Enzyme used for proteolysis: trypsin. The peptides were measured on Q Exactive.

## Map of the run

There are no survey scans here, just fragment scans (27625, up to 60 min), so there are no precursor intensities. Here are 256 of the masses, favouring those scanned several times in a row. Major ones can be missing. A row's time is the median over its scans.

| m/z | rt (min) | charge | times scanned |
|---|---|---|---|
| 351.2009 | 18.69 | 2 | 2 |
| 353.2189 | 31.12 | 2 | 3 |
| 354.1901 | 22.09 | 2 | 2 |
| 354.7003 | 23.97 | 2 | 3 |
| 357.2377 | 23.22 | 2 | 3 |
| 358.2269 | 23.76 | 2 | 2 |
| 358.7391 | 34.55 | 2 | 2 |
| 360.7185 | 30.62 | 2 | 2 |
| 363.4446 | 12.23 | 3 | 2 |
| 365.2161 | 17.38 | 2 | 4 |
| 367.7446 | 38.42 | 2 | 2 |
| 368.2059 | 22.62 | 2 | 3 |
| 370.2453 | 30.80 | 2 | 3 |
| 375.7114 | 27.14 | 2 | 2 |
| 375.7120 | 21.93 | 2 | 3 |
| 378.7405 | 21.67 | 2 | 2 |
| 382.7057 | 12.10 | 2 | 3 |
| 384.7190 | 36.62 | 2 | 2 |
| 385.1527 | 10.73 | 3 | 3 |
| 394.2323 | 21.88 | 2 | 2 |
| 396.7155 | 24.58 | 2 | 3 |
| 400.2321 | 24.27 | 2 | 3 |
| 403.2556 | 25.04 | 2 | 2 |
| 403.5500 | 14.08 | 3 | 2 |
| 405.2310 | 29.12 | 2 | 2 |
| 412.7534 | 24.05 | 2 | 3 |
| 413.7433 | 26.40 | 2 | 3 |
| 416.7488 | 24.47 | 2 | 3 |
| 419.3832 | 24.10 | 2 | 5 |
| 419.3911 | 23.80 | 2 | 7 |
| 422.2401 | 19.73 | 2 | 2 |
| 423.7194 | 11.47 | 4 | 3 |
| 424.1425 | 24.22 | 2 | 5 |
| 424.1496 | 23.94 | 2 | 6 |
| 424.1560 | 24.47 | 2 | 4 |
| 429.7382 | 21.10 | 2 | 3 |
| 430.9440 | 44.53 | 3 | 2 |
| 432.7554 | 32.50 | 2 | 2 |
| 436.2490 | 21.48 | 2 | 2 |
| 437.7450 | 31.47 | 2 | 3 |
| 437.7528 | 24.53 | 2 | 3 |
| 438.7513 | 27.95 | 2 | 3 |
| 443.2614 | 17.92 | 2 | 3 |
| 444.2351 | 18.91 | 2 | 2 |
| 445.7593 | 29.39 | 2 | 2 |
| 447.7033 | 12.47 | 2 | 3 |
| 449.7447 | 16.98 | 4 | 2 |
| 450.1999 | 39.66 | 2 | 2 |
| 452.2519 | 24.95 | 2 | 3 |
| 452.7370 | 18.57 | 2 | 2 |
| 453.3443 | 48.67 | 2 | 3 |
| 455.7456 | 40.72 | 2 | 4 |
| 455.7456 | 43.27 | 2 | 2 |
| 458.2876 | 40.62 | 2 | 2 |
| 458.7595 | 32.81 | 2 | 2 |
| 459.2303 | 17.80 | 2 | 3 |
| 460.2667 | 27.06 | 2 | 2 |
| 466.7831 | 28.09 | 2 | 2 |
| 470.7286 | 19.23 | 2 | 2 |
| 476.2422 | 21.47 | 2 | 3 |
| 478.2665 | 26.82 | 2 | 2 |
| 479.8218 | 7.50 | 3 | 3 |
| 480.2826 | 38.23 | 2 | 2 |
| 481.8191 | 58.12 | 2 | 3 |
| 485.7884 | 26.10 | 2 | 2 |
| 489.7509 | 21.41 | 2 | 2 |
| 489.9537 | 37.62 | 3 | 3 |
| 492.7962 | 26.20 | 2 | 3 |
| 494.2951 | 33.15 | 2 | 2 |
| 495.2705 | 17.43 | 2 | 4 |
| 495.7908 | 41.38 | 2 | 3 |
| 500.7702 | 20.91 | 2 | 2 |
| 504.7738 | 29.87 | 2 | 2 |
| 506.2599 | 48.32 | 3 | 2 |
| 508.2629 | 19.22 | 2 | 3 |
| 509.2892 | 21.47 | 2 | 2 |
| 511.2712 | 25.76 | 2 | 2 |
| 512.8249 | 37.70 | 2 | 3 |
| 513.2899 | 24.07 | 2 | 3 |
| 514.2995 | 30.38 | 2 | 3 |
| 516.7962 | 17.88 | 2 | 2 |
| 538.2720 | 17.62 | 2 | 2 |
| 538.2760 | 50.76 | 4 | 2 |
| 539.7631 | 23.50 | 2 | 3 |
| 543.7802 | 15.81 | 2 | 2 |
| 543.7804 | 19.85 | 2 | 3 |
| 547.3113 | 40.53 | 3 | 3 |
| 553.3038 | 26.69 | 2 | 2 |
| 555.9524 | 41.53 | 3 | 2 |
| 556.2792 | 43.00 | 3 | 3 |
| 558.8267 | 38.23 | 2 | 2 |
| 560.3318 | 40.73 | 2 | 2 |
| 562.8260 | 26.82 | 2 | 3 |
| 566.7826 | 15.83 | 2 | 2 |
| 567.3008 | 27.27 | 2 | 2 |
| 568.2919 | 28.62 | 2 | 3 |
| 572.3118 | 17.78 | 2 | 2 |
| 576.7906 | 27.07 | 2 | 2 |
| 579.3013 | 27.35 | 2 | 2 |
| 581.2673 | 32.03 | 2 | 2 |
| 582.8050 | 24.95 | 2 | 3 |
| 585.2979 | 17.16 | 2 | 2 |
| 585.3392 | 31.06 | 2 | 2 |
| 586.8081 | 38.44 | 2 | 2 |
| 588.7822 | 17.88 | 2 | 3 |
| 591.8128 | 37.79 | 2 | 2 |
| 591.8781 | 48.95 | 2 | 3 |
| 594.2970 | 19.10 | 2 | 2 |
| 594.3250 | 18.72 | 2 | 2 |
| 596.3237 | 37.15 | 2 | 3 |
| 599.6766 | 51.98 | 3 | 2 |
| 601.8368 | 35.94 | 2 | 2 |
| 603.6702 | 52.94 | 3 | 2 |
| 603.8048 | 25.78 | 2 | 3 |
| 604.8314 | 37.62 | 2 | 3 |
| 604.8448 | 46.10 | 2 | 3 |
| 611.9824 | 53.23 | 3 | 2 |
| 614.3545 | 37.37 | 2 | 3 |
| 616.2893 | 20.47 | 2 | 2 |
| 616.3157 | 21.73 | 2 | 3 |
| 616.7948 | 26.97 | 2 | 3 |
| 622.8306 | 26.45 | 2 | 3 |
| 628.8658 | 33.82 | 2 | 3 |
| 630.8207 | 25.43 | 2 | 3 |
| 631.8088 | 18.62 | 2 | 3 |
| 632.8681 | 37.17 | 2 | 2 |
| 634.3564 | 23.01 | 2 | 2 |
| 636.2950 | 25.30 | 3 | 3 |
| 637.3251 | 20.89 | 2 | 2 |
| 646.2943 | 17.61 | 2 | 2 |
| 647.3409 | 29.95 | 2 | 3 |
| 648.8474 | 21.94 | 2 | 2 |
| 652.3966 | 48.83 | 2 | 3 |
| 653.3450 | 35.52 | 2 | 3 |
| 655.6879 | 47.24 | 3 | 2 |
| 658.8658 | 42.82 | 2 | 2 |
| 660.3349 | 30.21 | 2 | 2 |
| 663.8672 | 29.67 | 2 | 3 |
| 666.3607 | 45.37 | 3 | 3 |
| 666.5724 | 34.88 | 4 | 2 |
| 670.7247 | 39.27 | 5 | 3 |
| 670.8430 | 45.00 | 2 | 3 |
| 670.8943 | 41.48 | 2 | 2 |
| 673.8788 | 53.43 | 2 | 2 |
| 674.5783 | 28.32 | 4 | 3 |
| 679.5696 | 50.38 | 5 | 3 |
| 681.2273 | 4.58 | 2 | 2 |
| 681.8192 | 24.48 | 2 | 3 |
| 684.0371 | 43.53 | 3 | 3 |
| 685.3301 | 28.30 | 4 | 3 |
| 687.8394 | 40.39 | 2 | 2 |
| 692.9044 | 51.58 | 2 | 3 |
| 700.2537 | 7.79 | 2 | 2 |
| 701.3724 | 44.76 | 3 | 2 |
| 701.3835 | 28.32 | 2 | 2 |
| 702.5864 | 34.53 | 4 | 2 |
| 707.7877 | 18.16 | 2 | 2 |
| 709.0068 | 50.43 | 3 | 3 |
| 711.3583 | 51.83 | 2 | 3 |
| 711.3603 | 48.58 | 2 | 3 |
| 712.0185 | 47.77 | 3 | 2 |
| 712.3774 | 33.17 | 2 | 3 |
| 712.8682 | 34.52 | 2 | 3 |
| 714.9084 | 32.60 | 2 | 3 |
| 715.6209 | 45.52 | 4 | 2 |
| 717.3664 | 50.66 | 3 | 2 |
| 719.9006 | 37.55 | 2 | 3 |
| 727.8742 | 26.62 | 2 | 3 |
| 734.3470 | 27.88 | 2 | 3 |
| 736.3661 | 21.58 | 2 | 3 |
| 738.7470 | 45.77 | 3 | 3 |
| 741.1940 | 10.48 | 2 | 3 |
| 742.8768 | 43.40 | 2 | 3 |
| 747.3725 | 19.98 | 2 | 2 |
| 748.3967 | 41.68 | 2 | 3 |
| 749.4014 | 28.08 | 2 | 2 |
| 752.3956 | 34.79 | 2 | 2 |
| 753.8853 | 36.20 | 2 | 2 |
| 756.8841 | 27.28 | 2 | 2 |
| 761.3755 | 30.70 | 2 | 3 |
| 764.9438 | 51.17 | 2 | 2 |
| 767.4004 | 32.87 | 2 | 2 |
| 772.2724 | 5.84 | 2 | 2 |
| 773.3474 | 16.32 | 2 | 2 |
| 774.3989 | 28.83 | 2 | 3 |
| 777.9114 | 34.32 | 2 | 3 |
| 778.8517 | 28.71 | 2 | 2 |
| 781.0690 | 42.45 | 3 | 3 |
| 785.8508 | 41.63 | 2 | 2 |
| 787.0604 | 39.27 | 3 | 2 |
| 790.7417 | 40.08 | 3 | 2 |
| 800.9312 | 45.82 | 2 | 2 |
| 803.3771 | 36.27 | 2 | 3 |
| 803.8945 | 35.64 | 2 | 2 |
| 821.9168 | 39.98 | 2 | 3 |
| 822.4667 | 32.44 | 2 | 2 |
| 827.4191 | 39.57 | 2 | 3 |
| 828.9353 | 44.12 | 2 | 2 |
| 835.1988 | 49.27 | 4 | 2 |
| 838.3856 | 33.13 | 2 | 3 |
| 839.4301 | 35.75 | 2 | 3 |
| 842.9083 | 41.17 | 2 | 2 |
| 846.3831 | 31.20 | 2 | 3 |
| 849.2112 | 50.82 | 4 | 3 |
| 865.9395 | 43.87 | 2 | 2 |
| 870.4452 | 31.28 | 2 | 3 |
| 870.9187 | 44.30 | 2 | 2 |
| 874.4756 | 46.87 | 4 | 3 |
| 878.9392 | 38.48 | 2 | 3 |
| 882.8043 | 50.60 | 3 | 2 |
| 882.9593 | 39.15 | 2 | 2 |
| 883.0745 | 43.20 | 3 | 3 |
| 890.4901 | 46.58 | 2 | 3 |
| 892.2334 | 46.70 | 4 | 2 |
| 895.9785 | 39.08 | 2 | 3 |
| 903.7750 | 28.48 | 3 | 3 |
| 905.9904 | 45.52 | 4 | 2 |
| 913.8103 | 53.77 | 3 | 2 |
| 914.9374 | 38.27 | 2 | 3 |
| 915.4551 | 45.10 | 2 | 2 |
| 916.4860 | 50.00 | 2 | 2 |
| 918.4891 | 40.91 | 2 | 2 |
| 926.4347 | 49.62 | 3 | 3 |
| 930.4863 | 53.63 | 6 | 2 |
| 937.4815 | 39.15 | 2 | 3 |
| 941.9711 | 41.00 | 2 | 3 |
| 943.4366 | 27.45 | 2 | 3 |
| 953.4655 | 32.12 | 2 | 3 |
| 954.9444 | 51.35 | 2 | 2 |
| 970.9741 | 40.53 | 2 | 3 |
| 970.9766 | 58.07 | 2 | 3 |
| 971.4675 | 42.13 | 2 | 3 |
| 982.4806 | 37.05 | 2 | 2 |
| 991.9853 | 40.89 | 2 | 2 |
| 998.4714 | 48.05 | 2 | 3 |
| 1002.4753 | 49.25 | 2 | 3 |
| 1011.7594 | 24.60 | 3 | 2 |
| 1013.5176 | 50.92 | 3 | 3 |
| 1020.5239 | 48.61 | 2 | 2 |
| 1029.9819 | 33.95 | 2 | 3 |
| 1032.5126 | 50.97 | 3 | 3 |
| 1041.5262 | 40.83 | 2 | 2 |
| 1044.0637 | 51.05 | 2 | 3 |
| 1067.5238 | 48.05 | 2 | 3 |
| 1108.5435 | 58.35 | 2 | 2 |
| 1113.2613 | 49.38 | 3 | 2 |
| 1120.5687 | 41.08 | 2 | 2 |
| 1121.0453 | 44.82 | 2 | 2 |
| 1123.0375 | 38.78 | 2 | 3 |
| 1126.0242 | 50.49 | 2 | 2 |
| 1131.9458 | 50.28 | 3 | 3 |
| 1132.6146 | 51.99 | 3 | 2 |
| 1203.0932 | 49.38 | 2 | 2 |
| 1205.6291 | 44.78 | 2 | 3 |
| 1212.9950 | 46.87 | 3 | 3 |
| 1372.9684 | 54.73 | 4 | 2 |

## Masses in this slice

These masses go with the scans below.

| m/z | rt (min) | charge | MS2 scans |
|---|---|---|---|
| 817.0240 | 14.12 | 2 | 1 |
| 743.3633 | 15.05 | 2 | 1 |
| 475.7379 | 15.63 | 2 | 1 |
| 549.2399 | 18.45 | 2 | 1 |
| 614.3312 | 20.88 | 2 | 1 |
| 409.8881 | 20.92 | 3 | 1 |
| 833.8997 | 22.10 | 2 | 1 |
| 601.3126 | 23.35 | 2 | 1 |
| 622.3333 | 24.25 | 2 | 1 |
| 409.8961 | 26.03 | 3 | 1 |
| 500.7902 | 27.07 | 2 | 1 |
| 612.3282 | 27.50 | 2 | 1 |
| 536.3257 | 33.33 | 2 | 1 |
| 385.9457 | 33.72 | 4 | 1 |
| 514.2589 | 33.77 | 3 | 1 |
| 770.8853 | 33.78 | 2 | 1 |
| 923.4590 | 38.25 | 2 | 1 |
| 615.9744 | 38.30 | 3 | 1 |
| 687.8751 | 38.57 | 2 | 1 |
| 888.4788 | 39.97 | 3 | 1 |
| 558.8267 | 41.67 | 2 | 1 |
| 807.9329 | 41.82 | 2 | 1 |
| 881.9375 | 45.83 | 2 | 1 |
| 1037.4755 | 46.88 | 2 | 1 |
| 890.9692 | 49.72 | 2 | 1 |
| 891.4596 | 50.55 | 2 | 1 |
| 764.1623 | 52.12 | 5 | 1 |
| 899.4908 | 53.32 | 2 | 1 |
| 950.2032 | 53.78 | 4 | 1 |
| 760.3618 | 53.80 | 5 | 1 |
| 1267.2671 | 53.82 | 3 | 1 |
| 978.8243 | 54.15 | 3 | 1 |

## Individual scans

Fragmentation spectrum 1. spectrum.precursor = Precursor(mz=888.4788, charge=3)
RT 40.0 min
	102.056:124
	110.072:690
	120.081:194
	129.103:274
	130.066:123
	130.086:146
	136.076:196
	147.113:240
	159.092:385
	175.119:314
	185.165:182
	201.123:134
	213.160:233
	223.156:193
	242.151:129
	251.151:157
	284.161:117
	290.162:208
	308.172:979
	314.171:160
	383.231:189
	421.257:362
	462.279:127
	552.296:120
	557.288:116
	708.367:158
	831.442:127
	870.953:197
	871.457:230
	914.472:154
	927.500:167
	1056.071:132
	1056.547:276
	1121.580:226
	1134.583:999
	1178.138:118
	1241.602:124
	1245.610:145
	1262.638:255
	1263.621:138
Matched peaks:
* 102.056 = imm(E)
* 110.072 = imm(H)
* 129.103 = y1-H2O
* 130.086 = y1-NH3
* 147.113 = y1
* 290.162 = b3-H2O
* 308.172 = b3
* 421.257 = b4
* 462.279 = y4
* 552.296 = b5
* 831.442 = y23^3
* 870.953 = y16^2
* 871.457 = y16^2 M+1
* 914.472 = y17^2
* 1056.071 = y20^2
* 1121.580 = y21^2
* 1178.138 = y22^2
Proposed peptides:
- AVHIMGLLSPGGVHSHDEHILAMIK via the M+1 peak, very likely, 90%

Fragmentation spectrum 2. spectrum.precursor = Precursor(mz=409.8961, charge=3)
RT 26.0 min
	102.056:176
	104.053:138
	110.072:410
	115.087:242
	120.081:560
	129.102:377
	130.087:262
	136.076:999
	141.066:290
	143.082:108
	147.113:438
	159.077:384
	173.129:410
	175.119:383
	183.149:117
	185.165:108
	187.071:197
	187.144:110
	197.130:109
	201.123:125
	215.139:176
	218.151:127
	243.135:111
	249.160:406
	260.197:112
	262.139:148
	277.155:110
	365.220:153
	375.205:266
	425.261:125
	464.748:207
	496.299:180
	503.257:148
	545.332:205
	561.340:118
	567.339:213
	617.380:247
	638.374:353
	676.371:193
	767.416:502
Matched peaks:
* 102.056 = imm(E)
* 110.072 = imm(H)
* 120.081 = imm(F)
* 129.102 = y1-H2O
* 130.087 = y1-NH3
* 147.113 = y1
* 201.123 = y2-NH3
* 218.151 = y2
* 365.220 = y3
* 464.748 = y8^2
* 561.340 = y5
Proposed peptides:
- VSLHETPVFAK, near certain, 99%
Probable second peptide in the scan: GEYIEAAAHLR, charge 3, m/z 410.55; its peaks: y1 175.119, b2 187.071, y3 425.261, y4 496.299, y5 567.339, y6 638.374, y7 767.416

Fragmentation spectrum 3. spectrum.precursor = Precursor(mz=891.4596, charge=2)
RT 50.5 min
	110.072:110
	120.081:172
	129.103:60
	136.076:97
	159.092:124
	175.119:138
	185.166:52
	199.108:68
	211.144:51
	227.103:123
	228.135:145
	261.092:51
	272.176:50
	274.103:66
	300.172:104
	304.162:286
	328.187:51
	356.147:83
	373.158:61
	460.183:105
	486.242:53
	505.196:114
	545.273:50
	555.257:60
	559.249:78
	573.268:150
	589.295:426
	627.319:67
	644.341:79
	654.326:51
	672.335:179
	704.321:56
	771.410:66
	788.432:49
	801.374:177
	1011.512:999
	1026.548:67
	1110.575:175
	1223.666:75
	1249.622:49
Matched peaks:
* 159.092 = imm(W)
* 175.119 = y1
* 211.144 = PL internal
* 272.176 = WL-CO internal
* 274.103 = SGE internal
* 300.172 = WL internal
* 304.162 = y2
* 460.183 = SGEW internal
* 559.249 = b5
* 589.295 = y5
* 644.341 = a6
* 654.326 = b6-H2O
* 672.335 = b6
* 704.321 = y6
* 771.410 = b7
* 801.374 = y7
* 1011.512 = y9
* 1110.575 = y10
* 1223.666 = y11
Proposed peptides:
- VSGEWLVPLPN[+0.9840]GLDER, near certain, 99%

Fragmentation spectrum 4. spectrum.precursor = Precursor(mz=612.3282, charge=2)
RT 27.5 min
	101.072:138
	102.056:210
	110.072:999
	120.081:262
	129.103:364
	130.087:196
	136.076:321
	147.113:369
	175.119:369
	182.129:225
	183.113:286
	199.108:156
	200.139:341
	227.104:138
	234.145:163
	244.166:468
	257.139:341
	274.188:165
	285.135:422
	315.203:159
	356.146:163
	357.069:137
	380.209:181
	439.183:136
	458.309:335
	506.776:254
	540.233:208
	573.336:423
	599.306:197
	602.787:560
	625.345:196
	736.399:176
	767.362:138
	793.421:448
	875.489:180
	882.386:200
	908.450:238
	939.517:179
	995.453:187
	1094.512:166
Matched peaks:
* 102.056 = imm(E)
* 110.072 = imm(H)
* 120.081 = imm(F)
* 129.103 = y1-H2O
* 130.087 = y1-NH3
* 147.113 = y1
* 244.166 = y2
* 257.139 = a2
* 285.135 = b2
* 356.146 = PEE internal
* 380.209 = b3-H2O
* 599.306 = y5
* 625.345 = b5
* 939.517 = y8
Proposed peptides:
- HFLLNPEEPK, very likely, 90%

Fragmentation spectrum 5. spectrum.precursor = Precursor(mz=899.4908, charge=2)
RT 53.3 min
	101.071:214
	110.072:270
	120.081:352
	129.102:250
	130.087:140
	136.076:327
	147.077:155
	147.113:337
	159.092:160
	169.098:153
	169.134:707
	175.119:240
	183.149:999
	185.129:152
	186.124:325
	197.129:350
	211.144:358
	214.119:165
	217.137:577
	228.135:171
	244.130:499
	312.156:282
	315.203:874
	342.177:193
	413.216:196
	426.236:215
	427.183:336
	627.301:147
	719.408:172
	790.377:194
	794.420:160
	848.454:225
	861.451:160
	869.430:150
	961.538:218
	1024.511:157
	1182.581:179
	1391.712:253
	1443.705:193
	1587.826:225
Matched peaks:
* 101.071 = imm(Q)
* 129.102 = y1-H2O
* 130.087 = y1-NH3
* 136.076 = imm(Y)
* 147.113 = y1
* 183.149 = a2
* 211.144 = b2
* 312.156 = PVD internal
* 315.203 = y3
* 426.236 = y4-NH3
* 427.183 = PVDD internal
* 627.301 = PVDDSL internal
* 719.408 = y6
* 794.420 = y14^2
* 848.454 = y7
* 961.538 = y8
* 1391.712 = y12
* 1587.826 = y14
Proposed peptides:
- PIPVDDSLLEYLQPAK, very likely, 90%

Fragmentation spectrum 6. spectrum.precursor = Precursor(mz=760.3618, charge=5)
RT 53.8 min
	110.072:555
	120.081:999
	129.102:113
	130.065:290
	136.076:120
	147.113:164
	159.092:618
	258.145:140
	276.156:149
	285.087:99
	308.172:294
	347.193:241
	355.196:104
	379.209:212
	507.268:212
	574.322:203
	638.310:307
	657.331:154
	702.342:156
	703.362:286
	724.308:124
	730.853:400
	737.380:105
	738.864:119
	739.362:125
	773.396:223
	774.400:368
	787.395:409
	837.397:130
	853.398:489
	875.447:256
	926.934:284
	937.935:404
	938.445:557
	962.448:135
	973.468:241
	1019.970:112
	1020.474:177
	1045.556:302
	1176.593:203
Matched peaks:
* 110.072 = imm(H)
* 120.081 = imm(F)
* 129.102 = y1-H2O
* 136.076 = imm(Y)
* 147.113 = y1
* 159.092 = imm(W)
* 258.145 = y2-H2O
* 276.156 = y2
* 308.172 = b3
* 347.193 = y3
* 379.209 = b4
* 507.268 = b5
* 574.322 = y5
* 638.310 = b6
* 657.331 = y12^2
* 702.342 = b13^2
* 703.362 = y6
* 730.853 = b14^2
* 737.380 = b7
* 738.864 = y13^2
* 739.362 = y13^2 M+1
* 774.400 = y7
* 787.395 = b15^2
* 853.398 = y15^2
* 875.447 = y8
* 926.934 = y16^2
* 962.448 = y17^2
* 973.468 = b18^2
* 1019.970 = y18^2
* 1020.474 = y18^2 M+1
* 1045.556 = y10
* 1176.593 = y11
Proposed peptides:
- LGHAQMVDSVIHDGLWDAFNDYHMGITAENLAEK, near certain, 99%

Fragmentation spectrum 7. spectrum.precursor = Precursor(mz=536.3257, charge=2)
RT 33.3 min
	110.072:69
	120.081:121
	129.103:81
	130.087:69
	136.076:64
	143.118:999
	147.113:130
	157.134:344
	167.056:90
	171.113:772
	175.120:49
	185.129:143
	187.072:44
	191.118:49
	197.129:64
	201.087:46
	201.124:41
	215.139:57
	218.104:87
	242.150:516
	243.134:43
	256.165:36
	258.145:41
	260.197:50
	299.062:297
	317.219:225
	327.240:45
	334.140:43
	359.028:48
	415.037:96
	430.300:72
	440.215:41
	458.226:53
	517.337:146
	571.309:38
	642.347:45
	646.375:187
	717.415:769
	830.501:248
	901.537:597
Matched peaks:
* 129.103 = y1-H2O
* 130.087 = y1-NH3
* 143.118 = a2
* 147.113 = y1
* 157.134 = AI-CO internal
* 171.113 = b2
* 185.129 = AI internal
* 201.087 = AE internal
* 201.124 = SI internal
* 242.150 = b3
* 256.165 = AIA internal
* 258.145 = SIG internal
* 260.197 = y2
* 317.219 = y3
* 430.300 = y4
* 517.337 = y5
* 642.347 = b7
* 646.375 = y6
* 717.415 = y7
* 830.501 = y8
* 901.537 = y9
Proposed peptides:
- AVAIAESIGIK, toss-up, 50%
- AVAIAESLGIK, toss-up, 50%

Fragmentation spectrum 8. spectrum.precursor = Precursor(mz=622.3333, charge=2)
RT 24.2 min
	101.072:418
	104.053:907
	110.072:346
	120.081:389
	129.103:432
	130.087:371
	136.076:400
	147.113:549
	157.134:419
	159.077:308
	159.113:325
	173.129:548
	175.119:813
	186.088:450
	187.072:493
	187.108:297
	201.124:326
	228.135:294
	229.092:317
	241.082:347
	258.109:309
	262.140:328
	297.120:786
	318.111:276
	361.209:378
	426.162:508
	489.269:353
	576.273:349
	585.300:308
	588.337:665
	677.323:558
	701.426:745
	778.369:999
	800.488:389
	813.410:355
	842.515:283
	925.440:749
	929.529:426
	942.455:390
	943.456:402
Matched peaks:
* 101.072 = imm(Q)
* 129.103 = y1-H2O
* 130.087 = y1-NH3
* 147.113 = y1
* 159.077 = a2
* 187.072 = b2
* 262.140 = y2
* 297.120 = b3-H2O
* 361.209 = y3
* 426.162 = b4-H2O
* 489.269 = y4
* 588.337 = y5
* 701.426 = y6
* 800.488 = y7
* 929.529 = y8
Proposed peptides:
- EGQEVIVQVDK, near certain, 99%

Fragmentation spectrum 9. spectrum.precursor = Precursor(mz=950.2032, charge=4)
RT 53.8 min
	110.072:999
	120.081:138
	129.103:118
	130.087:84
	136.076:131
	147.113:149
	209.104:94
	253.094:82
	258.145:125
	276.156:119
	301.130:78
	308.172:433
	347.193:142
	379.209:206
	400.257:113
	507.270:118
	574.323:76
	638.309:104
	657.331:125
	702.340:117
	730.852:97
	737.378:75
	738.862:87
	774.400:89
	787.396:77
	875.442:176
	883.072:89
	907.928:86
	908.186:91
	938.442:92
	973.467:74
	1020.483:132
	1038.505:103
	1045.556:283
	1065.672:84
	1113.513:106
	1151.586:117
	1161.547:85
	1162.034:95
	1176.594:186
The same neutral mass as scan 6, at another charge and at about the same time. Recurring here: that scan's y3, y5, y7, y8, y10, y11, y12^2 and y13^2.
Matched peaks:
* 110.072 = imm(H)
* 120.081 = imm(F)
* 129.103 = y1-H2O
* 130.087 = y1-NH3
* 136.076 = imm(Y)
* 147.113 = y1
* 209.104 = HA internal
* 253.094 = HD internal
* 258.145 = y2-H2O
* 276.156 = y2
* 301.130 = YH internal
* 308.172 = b3
* 347.193 = y3
* 379.209 = b4
* 507.270 = b5
* 574.323 = y5
* 638.309 = b6
* 657.331 = y12^2
* 702.340 = b13^2
* 730.852 = b14^2
* 737.378 = b7
* 738.862 = y13^2
* 774.400 = y7
* 787.396 = b15^2
* 875.442 = y8
* 883.072 = y23^3
* 973.467 = b18^2
* 1038.505 = b10
* 1045.556 = y10
* 1113.513 = b30^3
* 1151.586 = b11
* 1176.594 = y11
Proposed peptides:
- LGHAQMVDSVIHDGLWDAFNDYHMGITAENLAEK, near certain, 99%

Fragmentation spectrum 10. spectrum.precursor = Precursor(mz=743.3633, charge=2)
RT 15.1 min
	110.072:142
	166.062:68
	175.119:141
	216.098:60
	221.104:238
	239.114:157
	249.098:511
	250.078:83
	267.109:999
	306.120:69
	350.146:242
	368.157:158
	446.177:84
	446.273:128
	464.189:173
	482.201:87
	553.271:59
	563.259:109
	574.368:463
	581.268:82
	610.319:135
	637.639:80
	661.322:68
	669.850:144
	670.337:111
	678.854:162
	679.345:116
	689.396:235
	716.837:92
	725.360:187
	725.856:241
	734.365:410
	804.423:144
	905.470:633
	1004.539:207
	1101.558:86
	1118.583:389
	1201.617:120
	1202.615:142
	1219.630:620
Matched peaks:
* 110.072 = imm(H)
* 175.119 = y1
* 216.098 = TN internal
* 239.114 = a2
* 249.098 = b2-H2O
* 267.109 = b2
* 350.146 = b3-H2O
* 368.157 = b3
* 446.273 = y4
* 464.189 = b4-H2O
* 482.201 = b4
* 553.271 = a5
* 563.259 = b5-H2O
* 574.368 = y5
* 581.268 = b5
* 610.319 = y11^2
* 669.850 = y12-H2O^2
* 670.337 = y12-NH3^2
* 678.854 = y12^2
* 689.396 = y6
* 734.365 = precursor-H2O^2
* 804.423 = y7
* 905.470 = y8
* 1004.539 = y9
* 1101.558 = y10-NH3
* 1118.583 = y10
* 1201.617 = y11-H2O
* 1202.615 = y11-NH3
* 1219.630 = y11
Proposed peptides:
- EHTNVTDDKGTLR, very likely, 90%

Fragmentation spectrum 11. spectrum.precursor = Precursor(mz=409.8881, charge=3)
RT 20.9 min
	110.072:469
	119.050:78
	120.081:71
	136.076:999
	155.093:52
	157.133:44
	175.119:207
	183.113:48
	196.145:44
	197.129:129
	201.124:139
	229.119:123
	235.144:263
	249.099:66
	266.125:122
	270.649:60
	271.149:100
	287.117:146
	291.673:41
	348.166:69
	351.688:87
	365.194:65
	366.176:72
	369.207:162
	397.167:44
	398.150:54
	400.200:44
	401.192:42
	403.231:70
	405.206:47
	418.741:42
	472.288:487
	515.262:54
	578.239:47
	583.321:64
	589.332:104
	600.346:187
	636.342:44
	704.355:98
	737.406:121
Matched peaks:
* 110.072 = imm(H)
* 136.076 = imm(Y)
* 175.119 = y1
* 183.113 = LS-H2O internal
* 201.124 = LS internal
* 229.119 = VE internal
* 235.144 = a2
* 266.125 = HQ internal
* 291.673 = y5-H2O^2
* 348.166 = EVH-H2O internal
* 365.194 = VHQ internal
* 366.176 = EVH internal
* 369.207 = y6^2
* 418.741 = y7^2
* 472.288 = y4
* 583.321 = y5-NH3
* 600.346 = y5
* 737.406 = y6
Proposed peptides:
- YVEVHQPLSR, near certain, 99%

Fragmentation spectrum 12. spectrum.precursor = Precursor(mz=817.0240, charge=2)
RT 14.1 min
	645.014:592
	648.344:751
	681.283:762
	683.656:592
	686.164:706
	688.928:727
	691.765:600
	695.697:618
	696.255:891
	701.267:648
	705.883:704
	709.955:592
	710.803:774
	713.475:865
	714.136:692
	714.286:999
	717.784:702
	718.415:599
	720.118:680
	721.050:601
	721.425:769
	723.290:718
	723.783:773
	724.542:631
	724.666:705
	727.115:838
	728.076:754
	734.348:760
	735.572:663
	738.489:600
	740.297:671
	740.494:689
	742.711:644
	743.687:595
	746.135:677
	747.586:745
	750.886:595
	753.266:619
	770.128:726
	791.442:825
Matched peaks: no assignments
Proposed peptides: no peptide assigned

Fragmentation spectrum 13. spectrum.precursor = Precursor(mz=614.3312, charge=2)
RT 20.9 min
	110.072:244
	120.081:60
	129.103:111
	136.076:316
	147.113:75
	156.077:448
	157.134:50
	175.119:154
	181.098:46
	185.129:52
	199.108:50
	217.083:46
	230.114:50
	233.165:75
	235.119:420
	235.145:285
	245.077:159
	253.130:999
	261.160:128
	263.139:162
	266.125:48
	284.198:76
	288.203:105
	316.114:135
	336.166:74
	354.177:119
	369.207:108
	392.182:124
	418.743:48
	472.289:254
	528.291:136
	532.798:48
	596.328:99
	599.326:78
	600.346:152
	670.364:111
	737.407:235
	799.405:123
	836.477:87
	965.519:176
The same neutral mass as scan 11, in a different charge state and at about the same time. Shared peaks include that scan's y1, y4, y5, y6, y6^2 and y7^2.
Matched peaks:
* 110.072 = imm(H)
* 136.076 = imm(Y)
* 175.119 = y1
* 235.145 = a2
* 263.139 = b2
* 369.207 = y6^2
* 392.182 = b3
* 418.743 = y7^2
* 472.289 = y4
* 532.798 = y9^2
* 600.346 = y5
* 737.407 = y6
* 836.477 = y7
* 965.519 = y8
Proposed peptides:
- YVEVHQPLSR, near certain, 99%

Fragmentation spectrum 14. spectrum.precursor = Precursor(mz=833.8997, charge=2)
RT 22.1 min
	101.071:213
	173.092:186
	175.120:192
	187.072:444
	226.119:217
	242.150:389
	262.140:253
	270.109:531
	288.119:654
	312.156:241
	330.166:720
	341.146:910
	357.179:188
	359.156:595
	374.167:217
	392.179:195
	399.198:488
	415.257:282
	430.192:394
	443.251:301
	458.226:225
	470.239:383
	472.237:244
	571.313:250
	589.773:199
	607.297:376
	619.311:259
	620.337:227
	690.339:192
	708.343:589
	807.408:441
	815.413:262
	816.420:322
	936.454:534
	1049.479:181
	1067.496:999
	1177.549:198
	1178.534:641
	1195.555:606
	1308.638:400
Matched peaks:
* 101.071 = imm(Q)
* 173.092 = TA internal
* 187.072 = b2
* 242.150 = LQ internal
* 262.140 = y2
* 270.109 = b3-H2O
* 288.119 = b3
* 312.156 = EVT-H2O internal
* 330.166 = EVT internal
* 341.146 = b4-H2O
* 359.156 = b4
* 399.198 = y3
* 470.239 = y4
* 472.237 = b5
* 589.773 = y10-NH3^2
* 607.297 = y5
* 690.339 = y12^2
* 708.343 = y6
* 807.408 = y7
* 936.454 = y8
* 1049.479 = y9-H2O
* 1067.496 = y9
* 1177.549 = y10-H2O
* 1178.534 = y10-NH3
* 1195.555 = y10
* 1308.638 = y11
Proposed peptides:
- GETALQMEVTHAHDK, near certain, 99%

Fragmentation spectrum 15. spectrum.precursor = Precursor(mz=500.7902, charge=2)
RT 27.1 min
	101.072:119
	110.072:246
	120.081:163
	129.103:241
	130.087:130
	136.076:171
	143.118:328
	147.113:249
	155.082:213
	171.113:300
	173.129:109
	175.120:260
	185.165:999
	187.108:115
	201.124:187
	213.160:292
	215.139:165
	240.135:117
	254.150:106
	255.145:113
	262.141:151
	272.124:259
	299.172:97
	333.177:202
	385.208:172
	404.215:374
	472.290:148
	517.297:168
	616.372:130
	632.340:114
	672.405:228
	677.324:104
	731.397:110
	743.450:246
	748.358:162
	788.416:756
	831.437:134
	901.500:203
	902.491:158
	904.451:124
Matched peaks:
* 129.103 = y1-H2O
* 130.087 = y1-NH3
* 143.118 = LG-CO internal
* 147.113 = y1
* 171.113 = LG internal
* 185.165 = a2
* 213.160 = b2
* 262.141 = y2
* 272.124 = GDV internal
* 333.177 = y3
* 385.208 = b4
* 404.215 = y4
* 517.297 = y5
* 616.372 = y6
* 731.397 = y7
* 788.416 = y8
* 901.500 = y9
Proposed peptides:
- VLGDVIAADK, near certain, 99%

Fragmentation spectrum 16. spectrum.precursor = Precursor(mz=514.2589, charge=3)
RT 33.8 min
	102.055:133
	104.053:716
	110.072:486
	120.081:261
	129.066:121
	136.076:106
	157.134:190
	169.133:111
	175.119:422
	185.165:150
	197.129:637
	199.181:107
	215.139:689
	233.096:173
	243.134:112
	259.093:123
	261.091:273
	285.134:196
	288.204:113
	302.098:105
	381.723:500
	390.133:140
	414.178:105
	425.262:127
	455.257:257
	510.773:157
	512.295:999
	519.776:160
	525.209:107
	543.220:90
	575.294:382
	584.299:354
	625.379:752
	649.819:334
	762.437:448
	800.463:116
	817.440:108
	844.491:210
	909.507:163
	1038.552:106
Matched peaks:
* 102.055 = a1
* 104.053 = imm(M)
* 110.072 = imm(H)
* 120.081 = imm(F)
* 175.119 = y1
* 215.139 = a2
* 233.096 = ME-CO internal
* 243.134 = b2
* 259.093 = EE internal
* 261.091 = ME internal
* 285.134 = FH internal
* 288.204 = y2
* 381.723 = y6^2
* 390.133 = MEE internal
* 414.178 = EFH internal
* 425.262 = y3
* 455.257 = y7^2
* 510.773 = y8-H2O^2
* 512.295 = y4
* 519.776 = y8^2
* 543.220 = EEFH internal
* 575.294 = y9-H2O^2
* 584.299 = y9^2
* 625.379 = y5
* 649.819 = y10^2
* 762.437 = y6
* 909.507 = y7
* 1038.552 = y8
Proposed peptides:
- ELMEEFHISHLR, near certain, 99%

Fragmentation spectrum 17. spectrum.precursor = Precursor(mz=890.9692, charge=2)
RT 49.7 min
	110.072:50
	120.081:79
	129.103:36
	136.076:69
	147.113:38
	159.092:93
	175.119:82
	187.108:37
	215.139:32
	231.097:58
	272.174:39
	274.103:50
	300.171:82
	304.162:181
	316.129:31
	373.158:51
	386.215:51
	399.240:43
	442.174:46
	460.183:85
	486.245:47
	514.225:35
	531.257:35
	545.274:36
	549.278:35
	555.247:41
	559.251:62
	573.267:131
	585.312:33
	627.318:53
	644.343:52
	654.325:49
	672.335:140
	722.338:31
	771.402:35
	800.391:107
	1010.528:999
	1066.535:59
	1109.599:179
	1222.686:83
Relative to scan 3, the neutral mass is about 0.98 Da lighter. The peaks in common include that scan's b5, b6, b7, y1 and y2. Shifted by that mass: scan 3's y7 to 800.391, y9 to 1010.528, y10 to 1109.599, y11 to 1222.686.
Matched peaks:
* 159.092 = imm(W)
* 175.119 = y1
* 187.108 = b2
* 272.174 = WL-CO internal
* 274.103 = SGE internal
* 300.171 = WL internal
* 304.162 = y2
* 316.129 = EW internal
* 399.240 = WLV internal
* 460.183 = SGEW internal
* 531.257 = a5
* 559.251 = b5
* 644.343 = a6
* 654.325 = b6-H2O
* 672.335 = b6
* 771.402 = b7
* 800.391 = y7
* 1010.528 = y9
* 1109.599 = y10
* 1222.686 = y11
Proposed peptides:
- VSGEWLVPLPNGLDER, very likely, 90%

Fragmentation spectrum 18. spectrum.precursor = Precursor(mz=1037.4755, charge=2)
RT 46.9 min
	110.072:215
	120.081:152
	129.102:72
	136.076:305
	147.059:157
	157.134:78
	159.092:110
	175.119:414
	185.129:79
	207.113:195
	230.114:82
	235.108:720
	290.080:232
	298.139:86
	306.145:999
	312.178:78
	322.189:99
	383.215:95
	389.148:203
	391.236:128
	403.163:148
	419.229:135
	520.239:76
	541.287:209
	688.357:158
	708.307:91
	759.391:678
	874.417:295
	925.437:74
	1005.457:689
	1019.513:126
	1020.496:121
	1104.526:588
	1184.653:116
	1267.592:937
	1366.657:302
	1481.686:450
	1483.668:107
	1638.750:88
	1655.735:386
Matched peaks:
* 110.072 = imm(H)
* 120.081 = imm(F)
* 136.076 = imm(Y)
* 157.134 = AL-CO internal
* 175.119 = y1
* 185.129 = AL internal
* 207.113 = a2
* 230.114 = GTA internal
* 235.108 = b2
* 290.080 = C[+71.0371]D internal
* 306.145 = b3
* 312.178 = y2
* 383.215 = y3
* 389.148 = C[+71.0371]DV internal
* 391.236 = a4
* 403.163 = LC[+71.0371]D internal
* 419.229 = b4
* 541.287 = y5
* 688.357 = y6
* 708.307 = b6
* 759.391 = y7
* 874.417 = y8
* 1005.457 = y9
* 1104.526 = y10
* 1267.592 = y11
* 1366.657 = y12
* 1481.686 = y13
* 1655.735 = y14
Proposed peptides:
- YAALC[+71.0371]DVYVMDAFGTAHR, very likely, 90%

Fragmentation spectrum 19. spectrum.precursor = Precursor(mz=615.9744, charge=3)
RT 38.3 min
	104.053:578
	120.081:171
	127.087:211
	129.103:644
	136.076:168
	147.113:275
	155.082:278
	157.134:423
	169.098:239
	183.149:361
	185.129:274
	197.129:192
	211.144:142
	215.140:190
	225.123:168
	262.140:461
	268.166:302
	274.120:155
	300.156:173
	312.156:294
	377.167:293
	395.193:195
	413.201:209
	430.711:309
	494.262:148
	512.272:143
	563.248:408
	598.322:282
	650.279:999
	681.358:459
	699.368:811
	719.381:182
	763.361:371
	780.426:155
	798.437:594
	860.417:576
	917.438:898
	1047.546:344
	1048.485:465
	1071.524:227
Matched peaks:
* 104.053 = imm(M)
* 127.087 = GP-CO internal
* 129.103 = y1-H2O
* 147.113 = y1
* 155.082 = GP internal
* 183.149 = PL-CO internal
* 197.129 = PV internal
* 211.144 = PL internal
* 262.140 = y2
* 268.166 = GPL internal
* 274.120 = SW internal
* 312.156 = PVD internal
* 377.167 = y3
* 413.201 = PVDT internal
* 430.711 = y7^2
* 512.272 = PVDTV internal
* 563.248 = y4
* 598.322 = b6
* 650.279 = y5
* 681.358 = b7-H2O
* 699.368 = b7
* 763.361 = y6
* 780.426 = b8-H2O
* 798.437 = b8
* 860.417 = y7
* 917.438 = y8
* 1048.485 = y9
Proposed peptides:
- TGKPVDTVMGPLSWDDK, near certain, 99%

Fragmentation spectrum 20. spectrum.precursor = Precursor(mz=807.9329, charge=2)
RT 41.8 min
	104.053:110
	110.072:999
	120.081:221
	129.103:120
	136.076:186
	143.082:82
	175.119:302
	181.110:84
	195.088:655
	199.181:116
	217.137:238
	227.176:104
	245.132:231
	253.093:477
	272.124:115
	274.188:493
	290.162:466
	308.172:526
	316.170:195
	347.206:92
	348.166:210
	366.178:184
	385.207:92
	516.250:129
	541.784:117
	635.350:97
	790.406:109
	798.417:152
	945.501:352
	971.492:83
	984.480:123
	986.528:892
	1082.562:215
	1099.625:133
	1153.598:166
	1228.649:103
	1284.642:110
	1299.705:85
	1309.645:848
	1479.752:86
Matched peaks:
* 104.053 = imm(M)
* 175.119 = y1
* 217.137 = a2
* 245.132 = b2
* 272.124 = AAE internal
* 316.170 = b3
* 347.206 = y3
* 385.207 = LAAE internal
* 516.250 = b5
* 790.406 = y8
* 986.528 = y10
* 1228.649 = y12
Proposed peptides:
- MLAAELPVGLGTDATR, near certain, 99%

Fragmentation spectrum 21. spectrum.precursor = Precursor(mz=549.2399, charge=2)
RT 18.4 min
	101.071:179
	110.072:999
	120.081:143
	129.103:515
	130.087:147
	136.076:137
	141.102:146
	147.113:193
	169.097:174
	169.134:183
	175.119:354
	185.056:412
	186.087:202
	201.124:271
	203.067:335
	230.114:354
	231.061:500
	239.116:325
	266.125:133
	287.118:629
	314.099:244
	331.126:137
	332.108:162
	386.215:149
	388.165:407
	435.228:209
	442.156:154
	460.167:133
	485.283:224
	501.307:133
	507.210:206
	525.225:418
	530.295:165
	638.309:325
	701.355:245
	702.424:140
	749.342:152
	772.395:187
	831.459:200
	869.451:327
Matched peaks:
* 101.071 = imm(Q)
* 110.072 = imm(H)
* 203.067 = a2
* 230.114 = TQ internal
* 231.061 = b2
* 239.116 = HT internal
* 287.118 = y2
* 314.099 = b3-H2O
* 332.108 = b3
* 388.165 = y3
* 442.156 = b4-H2O
* 460.167 = b4
* 507.210 = y4-H2O
* 525.225 = y4
* 638.309 = y5
* 749.342 = y6-NH3
Proposed peptides:
- DDTQIHTHM, near certain, 99%

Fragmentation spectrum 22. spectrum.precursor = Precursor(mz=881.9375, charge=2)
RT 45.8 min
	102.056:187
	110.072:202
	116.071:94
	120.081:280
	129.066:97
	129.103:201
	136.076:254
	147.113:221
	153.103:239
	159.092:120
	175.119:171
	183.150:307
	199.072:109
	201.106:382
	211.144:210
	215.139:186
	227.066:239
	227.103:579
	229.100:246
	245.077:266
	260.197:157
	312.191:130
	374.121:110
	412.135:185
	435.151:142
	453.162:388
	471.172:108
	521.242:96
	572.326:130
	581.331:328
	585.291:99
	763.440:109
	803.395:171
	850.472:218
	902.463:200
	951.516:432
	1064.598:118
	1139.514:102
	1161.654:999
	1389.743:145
Matched peaks:
* 102.056 = a1
* 120.081 = imm(F)
* 129.103 = y1-H2O
* 147.113 = y1
* 183.150 = PL-CO internal
* 201.106 = PM-CO internal
* 211.144 = PL internal
* 215.139 = LT internal
* 227.066 = b2-H2O
* 227.103 = EP internal
* 229.100 = PM internal
* 245.077 = b2
* 260.197 = y2
* 312.191 = PLT internal
* 374.121 = b3
* 453.162 = b4-H2O
* 471.172 = b4
* 572.326 = y11-H2O^2
* 581.331 = y11^2
* 585.291 = PLTSGE internal
* 763.440 = y7
* 850.472 = y8
* 951.516 = y9
* 1064.598 = y10
* 1161.654 = y11
* 1389.743 = y13
Proposed peptides:
- EDEPMPLTSGEFAVLK, near certain, 99%

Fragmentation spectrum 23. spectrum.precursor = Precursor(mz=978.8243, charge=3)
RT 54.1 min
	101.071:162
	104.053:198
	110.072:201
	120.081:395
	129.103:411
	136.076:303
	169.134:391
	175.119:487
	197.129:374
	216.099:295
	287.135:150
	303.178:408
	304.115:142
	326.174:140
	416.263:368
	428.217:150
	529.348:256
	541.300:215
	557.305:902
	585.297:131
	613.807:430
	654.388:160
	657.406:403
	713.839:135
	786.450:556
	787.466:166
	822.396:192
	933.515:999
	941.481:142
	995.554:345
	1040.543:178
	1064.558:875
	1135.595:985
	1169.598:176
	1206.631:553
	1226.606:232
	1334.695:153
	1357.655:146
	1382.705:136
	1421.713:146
Matched peaks:
* 101.071 = imm(Q)
* 104.053 = imm(M)
* 110.072 = imm(H)
* 120.081 = imm(F)
* 129.103 = a2
* 136.076 = imm(Y)
* 169.134 = VP-CO internal
* 175.119 = y1
* 197.129 = VP internal
* 216.099 = SQ internal
* 287.135 = SQA internal
* 303.178 = y2
* 416.263 = y3
* 529.348 = y4
* 657.406 = y5
* 786.450 = y6
* 933.515 = y7
* 1064.558 = y8
* 1135.595 = y9
* 1206.631 = y10
* 1334.695 = y11
* 1382.705 = b13
* 1421.713 = y12
Proposed peptides:
- GVPVYTIHTEVEGMSQAAMFEQLLQR, very likely, 95%
- GVPVYTIHTEEVGMSQAAMFEQLLQR, long shot, 5%

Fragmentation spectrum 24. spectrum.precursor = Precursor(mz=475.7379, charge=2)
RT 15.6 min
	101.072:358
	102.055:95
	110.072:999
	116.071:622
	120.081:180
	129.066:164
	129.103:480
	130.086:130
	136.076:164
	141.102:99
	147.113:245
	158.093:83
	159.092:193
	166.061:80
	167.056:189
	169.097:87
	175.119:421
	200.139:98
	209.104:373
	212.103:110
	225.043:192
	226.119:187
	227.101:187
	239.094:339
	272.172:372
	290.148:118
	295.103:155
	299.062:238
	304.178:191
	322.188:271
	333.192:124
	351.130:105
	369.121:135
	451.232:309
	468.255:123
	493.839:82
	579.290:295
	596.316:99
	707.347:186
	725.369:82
Matched peaks:
* 101.072 = imm(Q)
* 102.055 = imm(E)
* 110.072 = imm(H)
* 116.071 = y1
* 209.104 = b2
* 226.119 = b4^2
* 227.101 = y2-NH3
* 290.148 = b5^2
* 304.178 = b3-H2O
* 322.188 = b3
* 451.232 = b4
* 579.290 = b5
* 707.347 = b6
Proposed peptides:
- HALEQQQP, near certain, 99%

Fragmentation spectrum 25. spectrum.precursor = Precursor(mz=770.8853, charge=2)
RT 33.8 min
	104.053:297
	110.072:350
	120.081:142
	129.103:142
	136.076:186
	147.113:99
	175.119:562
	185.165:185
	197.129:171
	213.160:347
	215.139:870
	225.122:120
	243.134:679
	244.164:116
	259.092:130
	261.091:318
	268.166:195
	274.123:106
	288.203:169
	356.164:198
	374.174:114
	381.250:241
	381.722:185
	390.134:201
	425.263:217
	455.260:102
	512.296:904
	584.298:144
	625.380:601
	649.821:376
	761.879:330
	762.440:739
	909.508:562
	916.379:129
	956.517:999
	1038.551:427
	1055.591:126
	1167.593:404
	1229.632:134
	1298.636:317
The same neutral mass as scan 16, in a different charge state and at about the same time. Shared peaks include that scan's y5, y6, y6^2, y7, y7^2, y8, y9^2 and y10^2.
Matched peaks:
* 104.053 = imm(M)
* 110.072 = imm(H)
* 120.081 = imm(F)
* 175.119 = y1
* 215.139 = a2
* 225.122 = b2-H2O
* 243.134 = b2
* 259.092 = EE internal
* 261.091 = ME internal
* 288.203 = y2
* 356.164 = b3-H2O
* 374.174 = b3
* 381.722 = y6^2
* 390.134 = MEE internal
* 425.263 = y3
* 455.260 = y7^2
* 512.296 = y4
* 584.298 = y9^2
* 625.380 = y5
* 649.821 = y10^2
* 761.879 = precursor-H2O^2
* 762.440 = y6
* 909.508 = y7
* 1038.551 = y8
* 1167.593 = y9
* 1298.636 = y10
Proposed peptides:
- ELMEEFHISHLR, near certain, 99%

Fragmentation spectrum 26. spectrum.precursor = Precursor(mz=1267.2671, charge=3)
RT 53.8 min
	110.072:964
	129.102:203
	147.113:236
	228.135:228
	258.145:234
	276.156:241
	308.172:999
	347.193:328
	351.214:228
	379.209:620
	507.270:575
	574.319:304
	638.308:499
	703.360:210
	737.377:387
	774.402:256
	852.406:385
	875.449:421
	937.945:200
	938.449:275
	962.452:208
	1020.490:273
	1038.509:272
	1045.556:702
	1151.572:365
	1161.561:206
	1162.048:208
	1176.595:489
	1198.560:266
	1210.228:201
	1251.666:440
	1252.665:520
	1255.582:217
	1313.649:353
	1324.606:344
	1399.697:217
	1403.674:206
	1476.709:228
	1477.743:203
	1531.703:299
Matched peaks:
* 110.072 = imm(H)
* 129.102 = y1-H2O
* 147.113 = y1
* 228.135 = NL internal
* 258.145 = y2-H2O
* 276.156 = y2
* 308.172 = b3
* 347.193 = y3
* 351.214 = a4
* 379.209 = b4
* 507.270 = b5
* 574.319 = y5
* 638.308 = b6
* 703.360 = y6
* 737.377 = b7
* 774.402 = y7
* 852.406 = b8
* 875.449 = y8
* 937.945 = b17^2
* 938.449 = b17^2 M+1
* 962.452 = y17^2
* 1020.490 = b10-H2O
* 1038.509 = b10
* 1045.556 = y10
* 1176.595 = y11
* 1255.582 = y22^2
* 1313.649 = y12
* 1403.674 = b13
* 1476.709 = y13
Proposed peptides:
- LGHAQMVDSVIHDGLWDAFNDYHMGITAENLAEK via the M+2 peak, very likely, 90%
- LGHAQMVDSVIHDGLWDAFN[+0.9840]DYHMGITAENLAEK via the M+1 peak, long shot, 5%

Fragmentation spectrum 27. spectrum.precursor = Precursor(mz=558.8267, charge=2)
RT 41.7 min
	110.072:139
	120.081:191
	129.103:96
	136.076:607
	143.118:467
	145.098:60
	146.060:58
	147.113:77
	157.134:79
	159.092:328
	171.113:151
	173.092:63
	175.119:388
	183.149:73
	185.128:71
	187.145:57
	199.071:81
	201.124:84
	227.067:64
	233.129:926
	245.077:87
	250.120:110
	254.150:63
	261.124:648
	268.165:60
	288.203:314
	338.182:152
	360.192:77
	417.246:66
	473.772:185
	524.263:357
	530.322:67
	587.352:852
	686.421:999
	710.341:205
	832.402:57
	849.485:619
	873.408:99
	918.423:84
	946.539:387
Matched peaks:
* 136.076 = imm(Y)
* 143.118 = a2
* 171.113 = b2
* 175.119 = y1
* 233.129 = PY-CO internal
* 261.124 = PY internal
* 268.165 = b3
* 288.203 = y2
* 360.192 = PYV internal
* 417.246 = y3
* 473.772 = y8^2
* 587.352 = y5
* 686.421 = y6
* 849.485 = y7
* 946.539 = y8
Proposed peptides:
- GLPYVGIEIR, near certain, 99%

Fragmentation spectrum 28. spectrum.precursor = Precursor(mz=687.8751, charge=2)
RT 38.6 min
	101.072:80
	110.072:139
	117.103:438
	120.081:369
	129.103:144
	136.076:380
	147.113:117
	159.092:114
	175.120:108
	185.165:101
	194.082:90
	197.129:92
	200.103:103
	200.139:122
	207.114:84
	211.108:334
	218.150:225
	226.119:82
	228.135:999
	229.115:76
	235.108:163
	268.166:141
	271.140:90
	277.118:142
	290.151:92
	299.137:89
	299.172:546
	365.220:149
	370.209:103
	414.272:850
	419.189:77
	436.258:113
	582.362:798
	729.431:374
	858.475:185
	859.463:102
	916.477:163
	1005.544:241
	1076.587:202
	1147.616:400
Matched peaks:
* 101.072 = imm(Q)
* 120.081 = imm(F)
* 129.103 = y1-H2O
* 147.113 = y1
* 197.129 = PV internal
* 200.103 = QA internal
* 200.139 = a2
* 211.108 = b2-NH3
* 218.150 = y2
* 228.135 = b2
* 268.166 = APV internal
* 271.140 = QAA internal
* 277.118 = FE internal
* 290.151 = AAF internal
* 299.172 = b3
* 365.220 = y7^2
* 370.209 = b4
* 414.272 = y4
* 436.258 = PAPVA internal
* 582.362 = y6
* 729.431 = y7
* 858.475 = y8
* 1005.544 = y9
* 1076.587 = y10
* 1147.616 = y11
Proposed peptides:
- VQAAFEFPAPVAK, near certain, 99%

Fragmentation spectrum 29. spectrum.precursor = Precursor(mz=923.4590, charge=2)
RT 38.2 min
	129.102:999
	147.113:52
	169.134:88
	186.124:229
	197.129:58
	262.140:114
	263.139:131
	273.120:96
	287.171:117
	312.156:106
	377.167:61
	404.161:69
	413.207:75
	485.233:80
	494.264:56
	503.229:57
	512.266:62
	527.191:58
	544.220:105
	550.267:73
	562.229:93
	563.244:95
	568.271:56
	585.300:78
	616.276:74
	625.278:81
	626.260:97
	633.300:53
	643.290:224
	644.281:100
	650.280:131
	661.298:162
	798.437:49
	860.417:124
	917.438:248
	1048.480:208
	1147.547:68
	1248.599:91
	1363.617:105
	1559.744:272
The same neutral mass as scan 19, at another charge and at about the same time. The peaks in common include scan 19's y1, y2, y3, y4, y5, y7, y8 and y9.
Matched peaks:
* 129.102 = y1-H2O
* 147.113 = y1
* 262.140 = y2
* 287.171 = b3
* 312.156 = PVD internal
* 377.167 = y3
* 563.244 = y4
* 650.280 = y5
* 798.437 = b8
* 860.417 = y7
* 917.438 = y8
* 1048.480 = y9
* 1147.547 = y10
* 1248.599 = y11
* 1363.617 = y12
* 1559.744 = y14
Proposed peptides:
- TGKPVDTVMGPLSWDDK, near certain, 99%

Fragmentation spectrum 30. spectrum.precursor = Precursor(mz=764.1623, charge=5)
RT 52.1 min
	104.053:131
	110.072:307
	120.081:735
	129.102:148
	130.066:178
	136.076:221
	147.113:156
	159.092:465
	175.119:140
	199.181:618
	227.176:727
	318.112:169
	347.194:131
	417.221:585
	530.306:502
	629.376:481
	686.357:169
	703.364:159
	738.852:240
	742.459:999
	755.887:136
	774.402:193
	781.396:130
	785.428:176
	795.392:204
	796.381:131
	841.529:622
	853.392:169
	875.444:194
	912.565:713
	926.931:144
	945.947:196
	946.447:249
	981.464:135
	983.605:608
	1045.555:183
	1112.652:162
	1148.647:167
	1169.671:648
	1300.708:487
Matched peaks:
* 104.053 = imm(M)
* 110.072 = imm(H)
* 120.081 = imm(F)
* 129.102 = y1-H2O
* 130.066 = y2-NH3^2
* 136.076 = imm(Y)
* 147.113 = y1
* 159.092 = imm(W)
* 347.194 = y3
* 703.364 = y6
* 738.852 = b14^2
* 774.402 = y7
* 795.392 = b15^2
* 796.381 = y14^2
* 853.392 = y15^2
* 875.444 = y8
* 926.931 = y16^2
* 945.947 = b17^2
* 946.447 = b17^2 M+1
* 981.464 = b18^2
* 1045.555 = y10
Proposed peptides:
- LGHAQM[+15.9949]VDSVIHDGLWDAFNDYHMGITAENLAEK via the M+3 peak, very likely, 90%

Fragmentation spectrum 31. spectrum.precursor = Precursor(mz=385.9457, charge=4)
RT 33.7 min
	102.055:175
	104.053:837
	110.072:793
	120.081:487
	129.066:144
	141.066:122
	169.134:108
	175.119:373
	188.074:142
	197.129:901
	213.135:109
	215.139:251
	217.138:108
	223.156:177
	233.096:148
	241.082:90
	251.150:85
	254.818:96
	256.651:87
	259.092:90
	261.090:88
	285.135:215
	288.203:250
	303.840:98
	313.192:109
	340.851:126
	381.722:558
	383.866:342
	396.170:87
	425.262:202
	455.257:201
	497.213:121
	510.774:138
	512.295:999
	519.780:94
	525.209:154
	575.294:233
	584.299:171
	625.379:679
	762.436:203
Same neutral mass as scan 16, at another charge and at about the same time. The peaks in common include that scan's y3, y4, y5, y6, y6^2, y7^2, y8^2 and y9^2.
Matched peaks:
* 102.055 = a1
* 104.053 = imm(M)
* 110.072 = imm(H)
* 120.081 = imm(F)
* 175.119 = y1
* 213.135 = y3^2
* 215.139 = a2
* 223.156 = HI-CO internal
* 233.096 = ME-CO internal
* 241.082 = EE-H2O internal
* 251.150 = HI internal
* 254.818 = y6^3
* 256.651 = y4^2
* 259.092 = EE internal
* 261.090 = ME internal
* 285.135 = FH internal
* 288.203 = y2
* 303.840 = y7^3
* 313.192 = y5^2
* 381.722 = y6^2
* 425.262 = y3
* 455.257 = y7^2
* 510.774 = y8-H2O^2
* 512.295 = y4
* 519.780 = y8^2
* 575.294 = y9-H2O^2
* 584.299 = y9^2
* 625.379 = y5
* 762.436 = y6
Proposed peptides:
- ELMEEFHISHLR, near certain, 99%

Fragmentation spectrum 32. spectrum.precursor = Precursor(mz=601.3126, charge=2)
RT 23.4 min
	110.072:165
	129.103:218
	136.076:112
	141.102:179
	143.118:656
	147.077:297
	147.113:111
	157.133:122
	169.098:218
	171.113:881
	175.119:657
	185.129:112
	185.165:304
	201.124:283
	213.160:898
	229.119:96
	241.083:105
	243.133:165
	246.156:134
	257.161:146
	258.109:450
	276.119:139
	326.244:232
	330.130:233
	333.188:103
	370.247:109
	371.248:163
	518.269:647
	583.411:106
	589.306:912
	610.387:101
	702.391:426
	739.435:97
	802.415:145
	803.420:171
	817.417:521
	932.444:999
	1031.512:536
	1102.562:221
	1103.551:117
Matched peaks:
* 143.118 = a2
* 157.133 = LA-CO internal
* 171.113 = b2
* 175.119 = y1
* 185.129 = LA internal
* 201.124 = DL-CO internal
* 229.119 = DL internal
* 246.156 = y2
* 330.130 = VDD internal
* 333.188 = y3
* 518.269 = y5
* 589.306 = y6
* 702.391 = y7
* 817.417 = y8
* 932.444 = y9
* 1031.512 = y10
Proposed peptides:
- VAVDDLAGQSAR, near certain, 99%

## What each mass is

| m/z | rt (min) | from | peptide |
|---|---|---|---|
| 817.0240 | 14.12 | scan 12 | unknown |
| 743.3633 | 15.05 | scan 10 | EHTNVTDDKGTLR |
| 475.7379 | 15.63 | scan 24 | HALEQQQP |
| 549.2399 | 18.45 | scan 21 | DDTQIHTHM |
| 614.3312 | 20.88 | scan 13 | YVEVHQPLSR |
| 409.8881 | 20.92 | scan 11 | YVEVHQPLSR |
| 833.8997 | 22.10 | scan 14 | GETALQMEVTHAHDK |
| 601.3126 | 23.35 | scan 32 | VAVDDLAGQSAR |
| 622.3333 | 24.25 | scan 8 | EGQEVIVQVDK |
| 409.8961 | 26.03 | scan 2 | VSLHETPVFAK |
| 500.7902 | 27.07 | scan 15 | VLGDVIAADK |
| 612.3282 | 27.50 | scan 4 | HFLLNPEEPK |
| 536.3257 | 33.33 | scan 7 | AVAIAESIGIK (I or L uncertain) |
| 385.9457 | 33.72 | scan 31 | ELMEEFHISHLR |
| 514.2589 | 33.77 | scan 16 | ELMEEFHISHLR |
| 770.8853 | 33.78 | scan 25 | ELMEEFHISHLR |
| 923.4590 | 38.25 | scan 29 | TGKPVDTVMGPLSWDDK |
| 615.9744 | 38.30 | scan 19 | TGKPVDTVMGPLSWDDK |
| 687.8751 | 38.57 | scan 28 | VQAAFEFPAPVAK |
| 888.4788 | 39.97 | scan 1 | AVHIMGLLSPGGVHSHDEHILAMIK via the M+1 peak |
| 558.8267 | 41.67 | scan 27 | GLPYVGIEIR |
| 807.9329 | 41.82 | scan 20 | MLAAELPVGLGTDATR |
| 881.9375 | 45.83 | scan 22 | EDEPMPLTSGEFAVLK |
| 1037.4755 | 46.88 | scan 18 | YAALC[+71.0371]DVYVMDAFGTAHR |
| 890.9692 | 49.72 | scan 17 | VSGEWLVPLPNGLDER |
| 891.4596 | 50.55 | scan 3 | VSGEWLVPLPN[+0.9840]GLDER |
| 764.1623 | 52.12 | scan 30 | LGHAQM[+15.9949]VDSVIHDGLWDAFNDYHMGITAENLAEK via the M+3 peak |
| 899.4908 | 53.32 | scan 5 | PIPVDDSLLEYLQPAK |
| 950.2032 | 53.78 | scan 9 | LGHAQMVDSVIHDGLWDAFNDYHMGITAENLAEK |
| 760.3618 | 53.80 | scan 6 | LGHAQMVDSVIHDGLWDAFNDYHMGITAENLAEK |
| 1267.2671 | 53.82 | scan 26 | LGHAQMVDSVIHDGLWDAFNDYHMGITAENLAEK via the M+2 peak |
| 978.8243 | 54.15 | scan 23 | GVPVYTIHTEVEGMSQAAMFEQLLQR |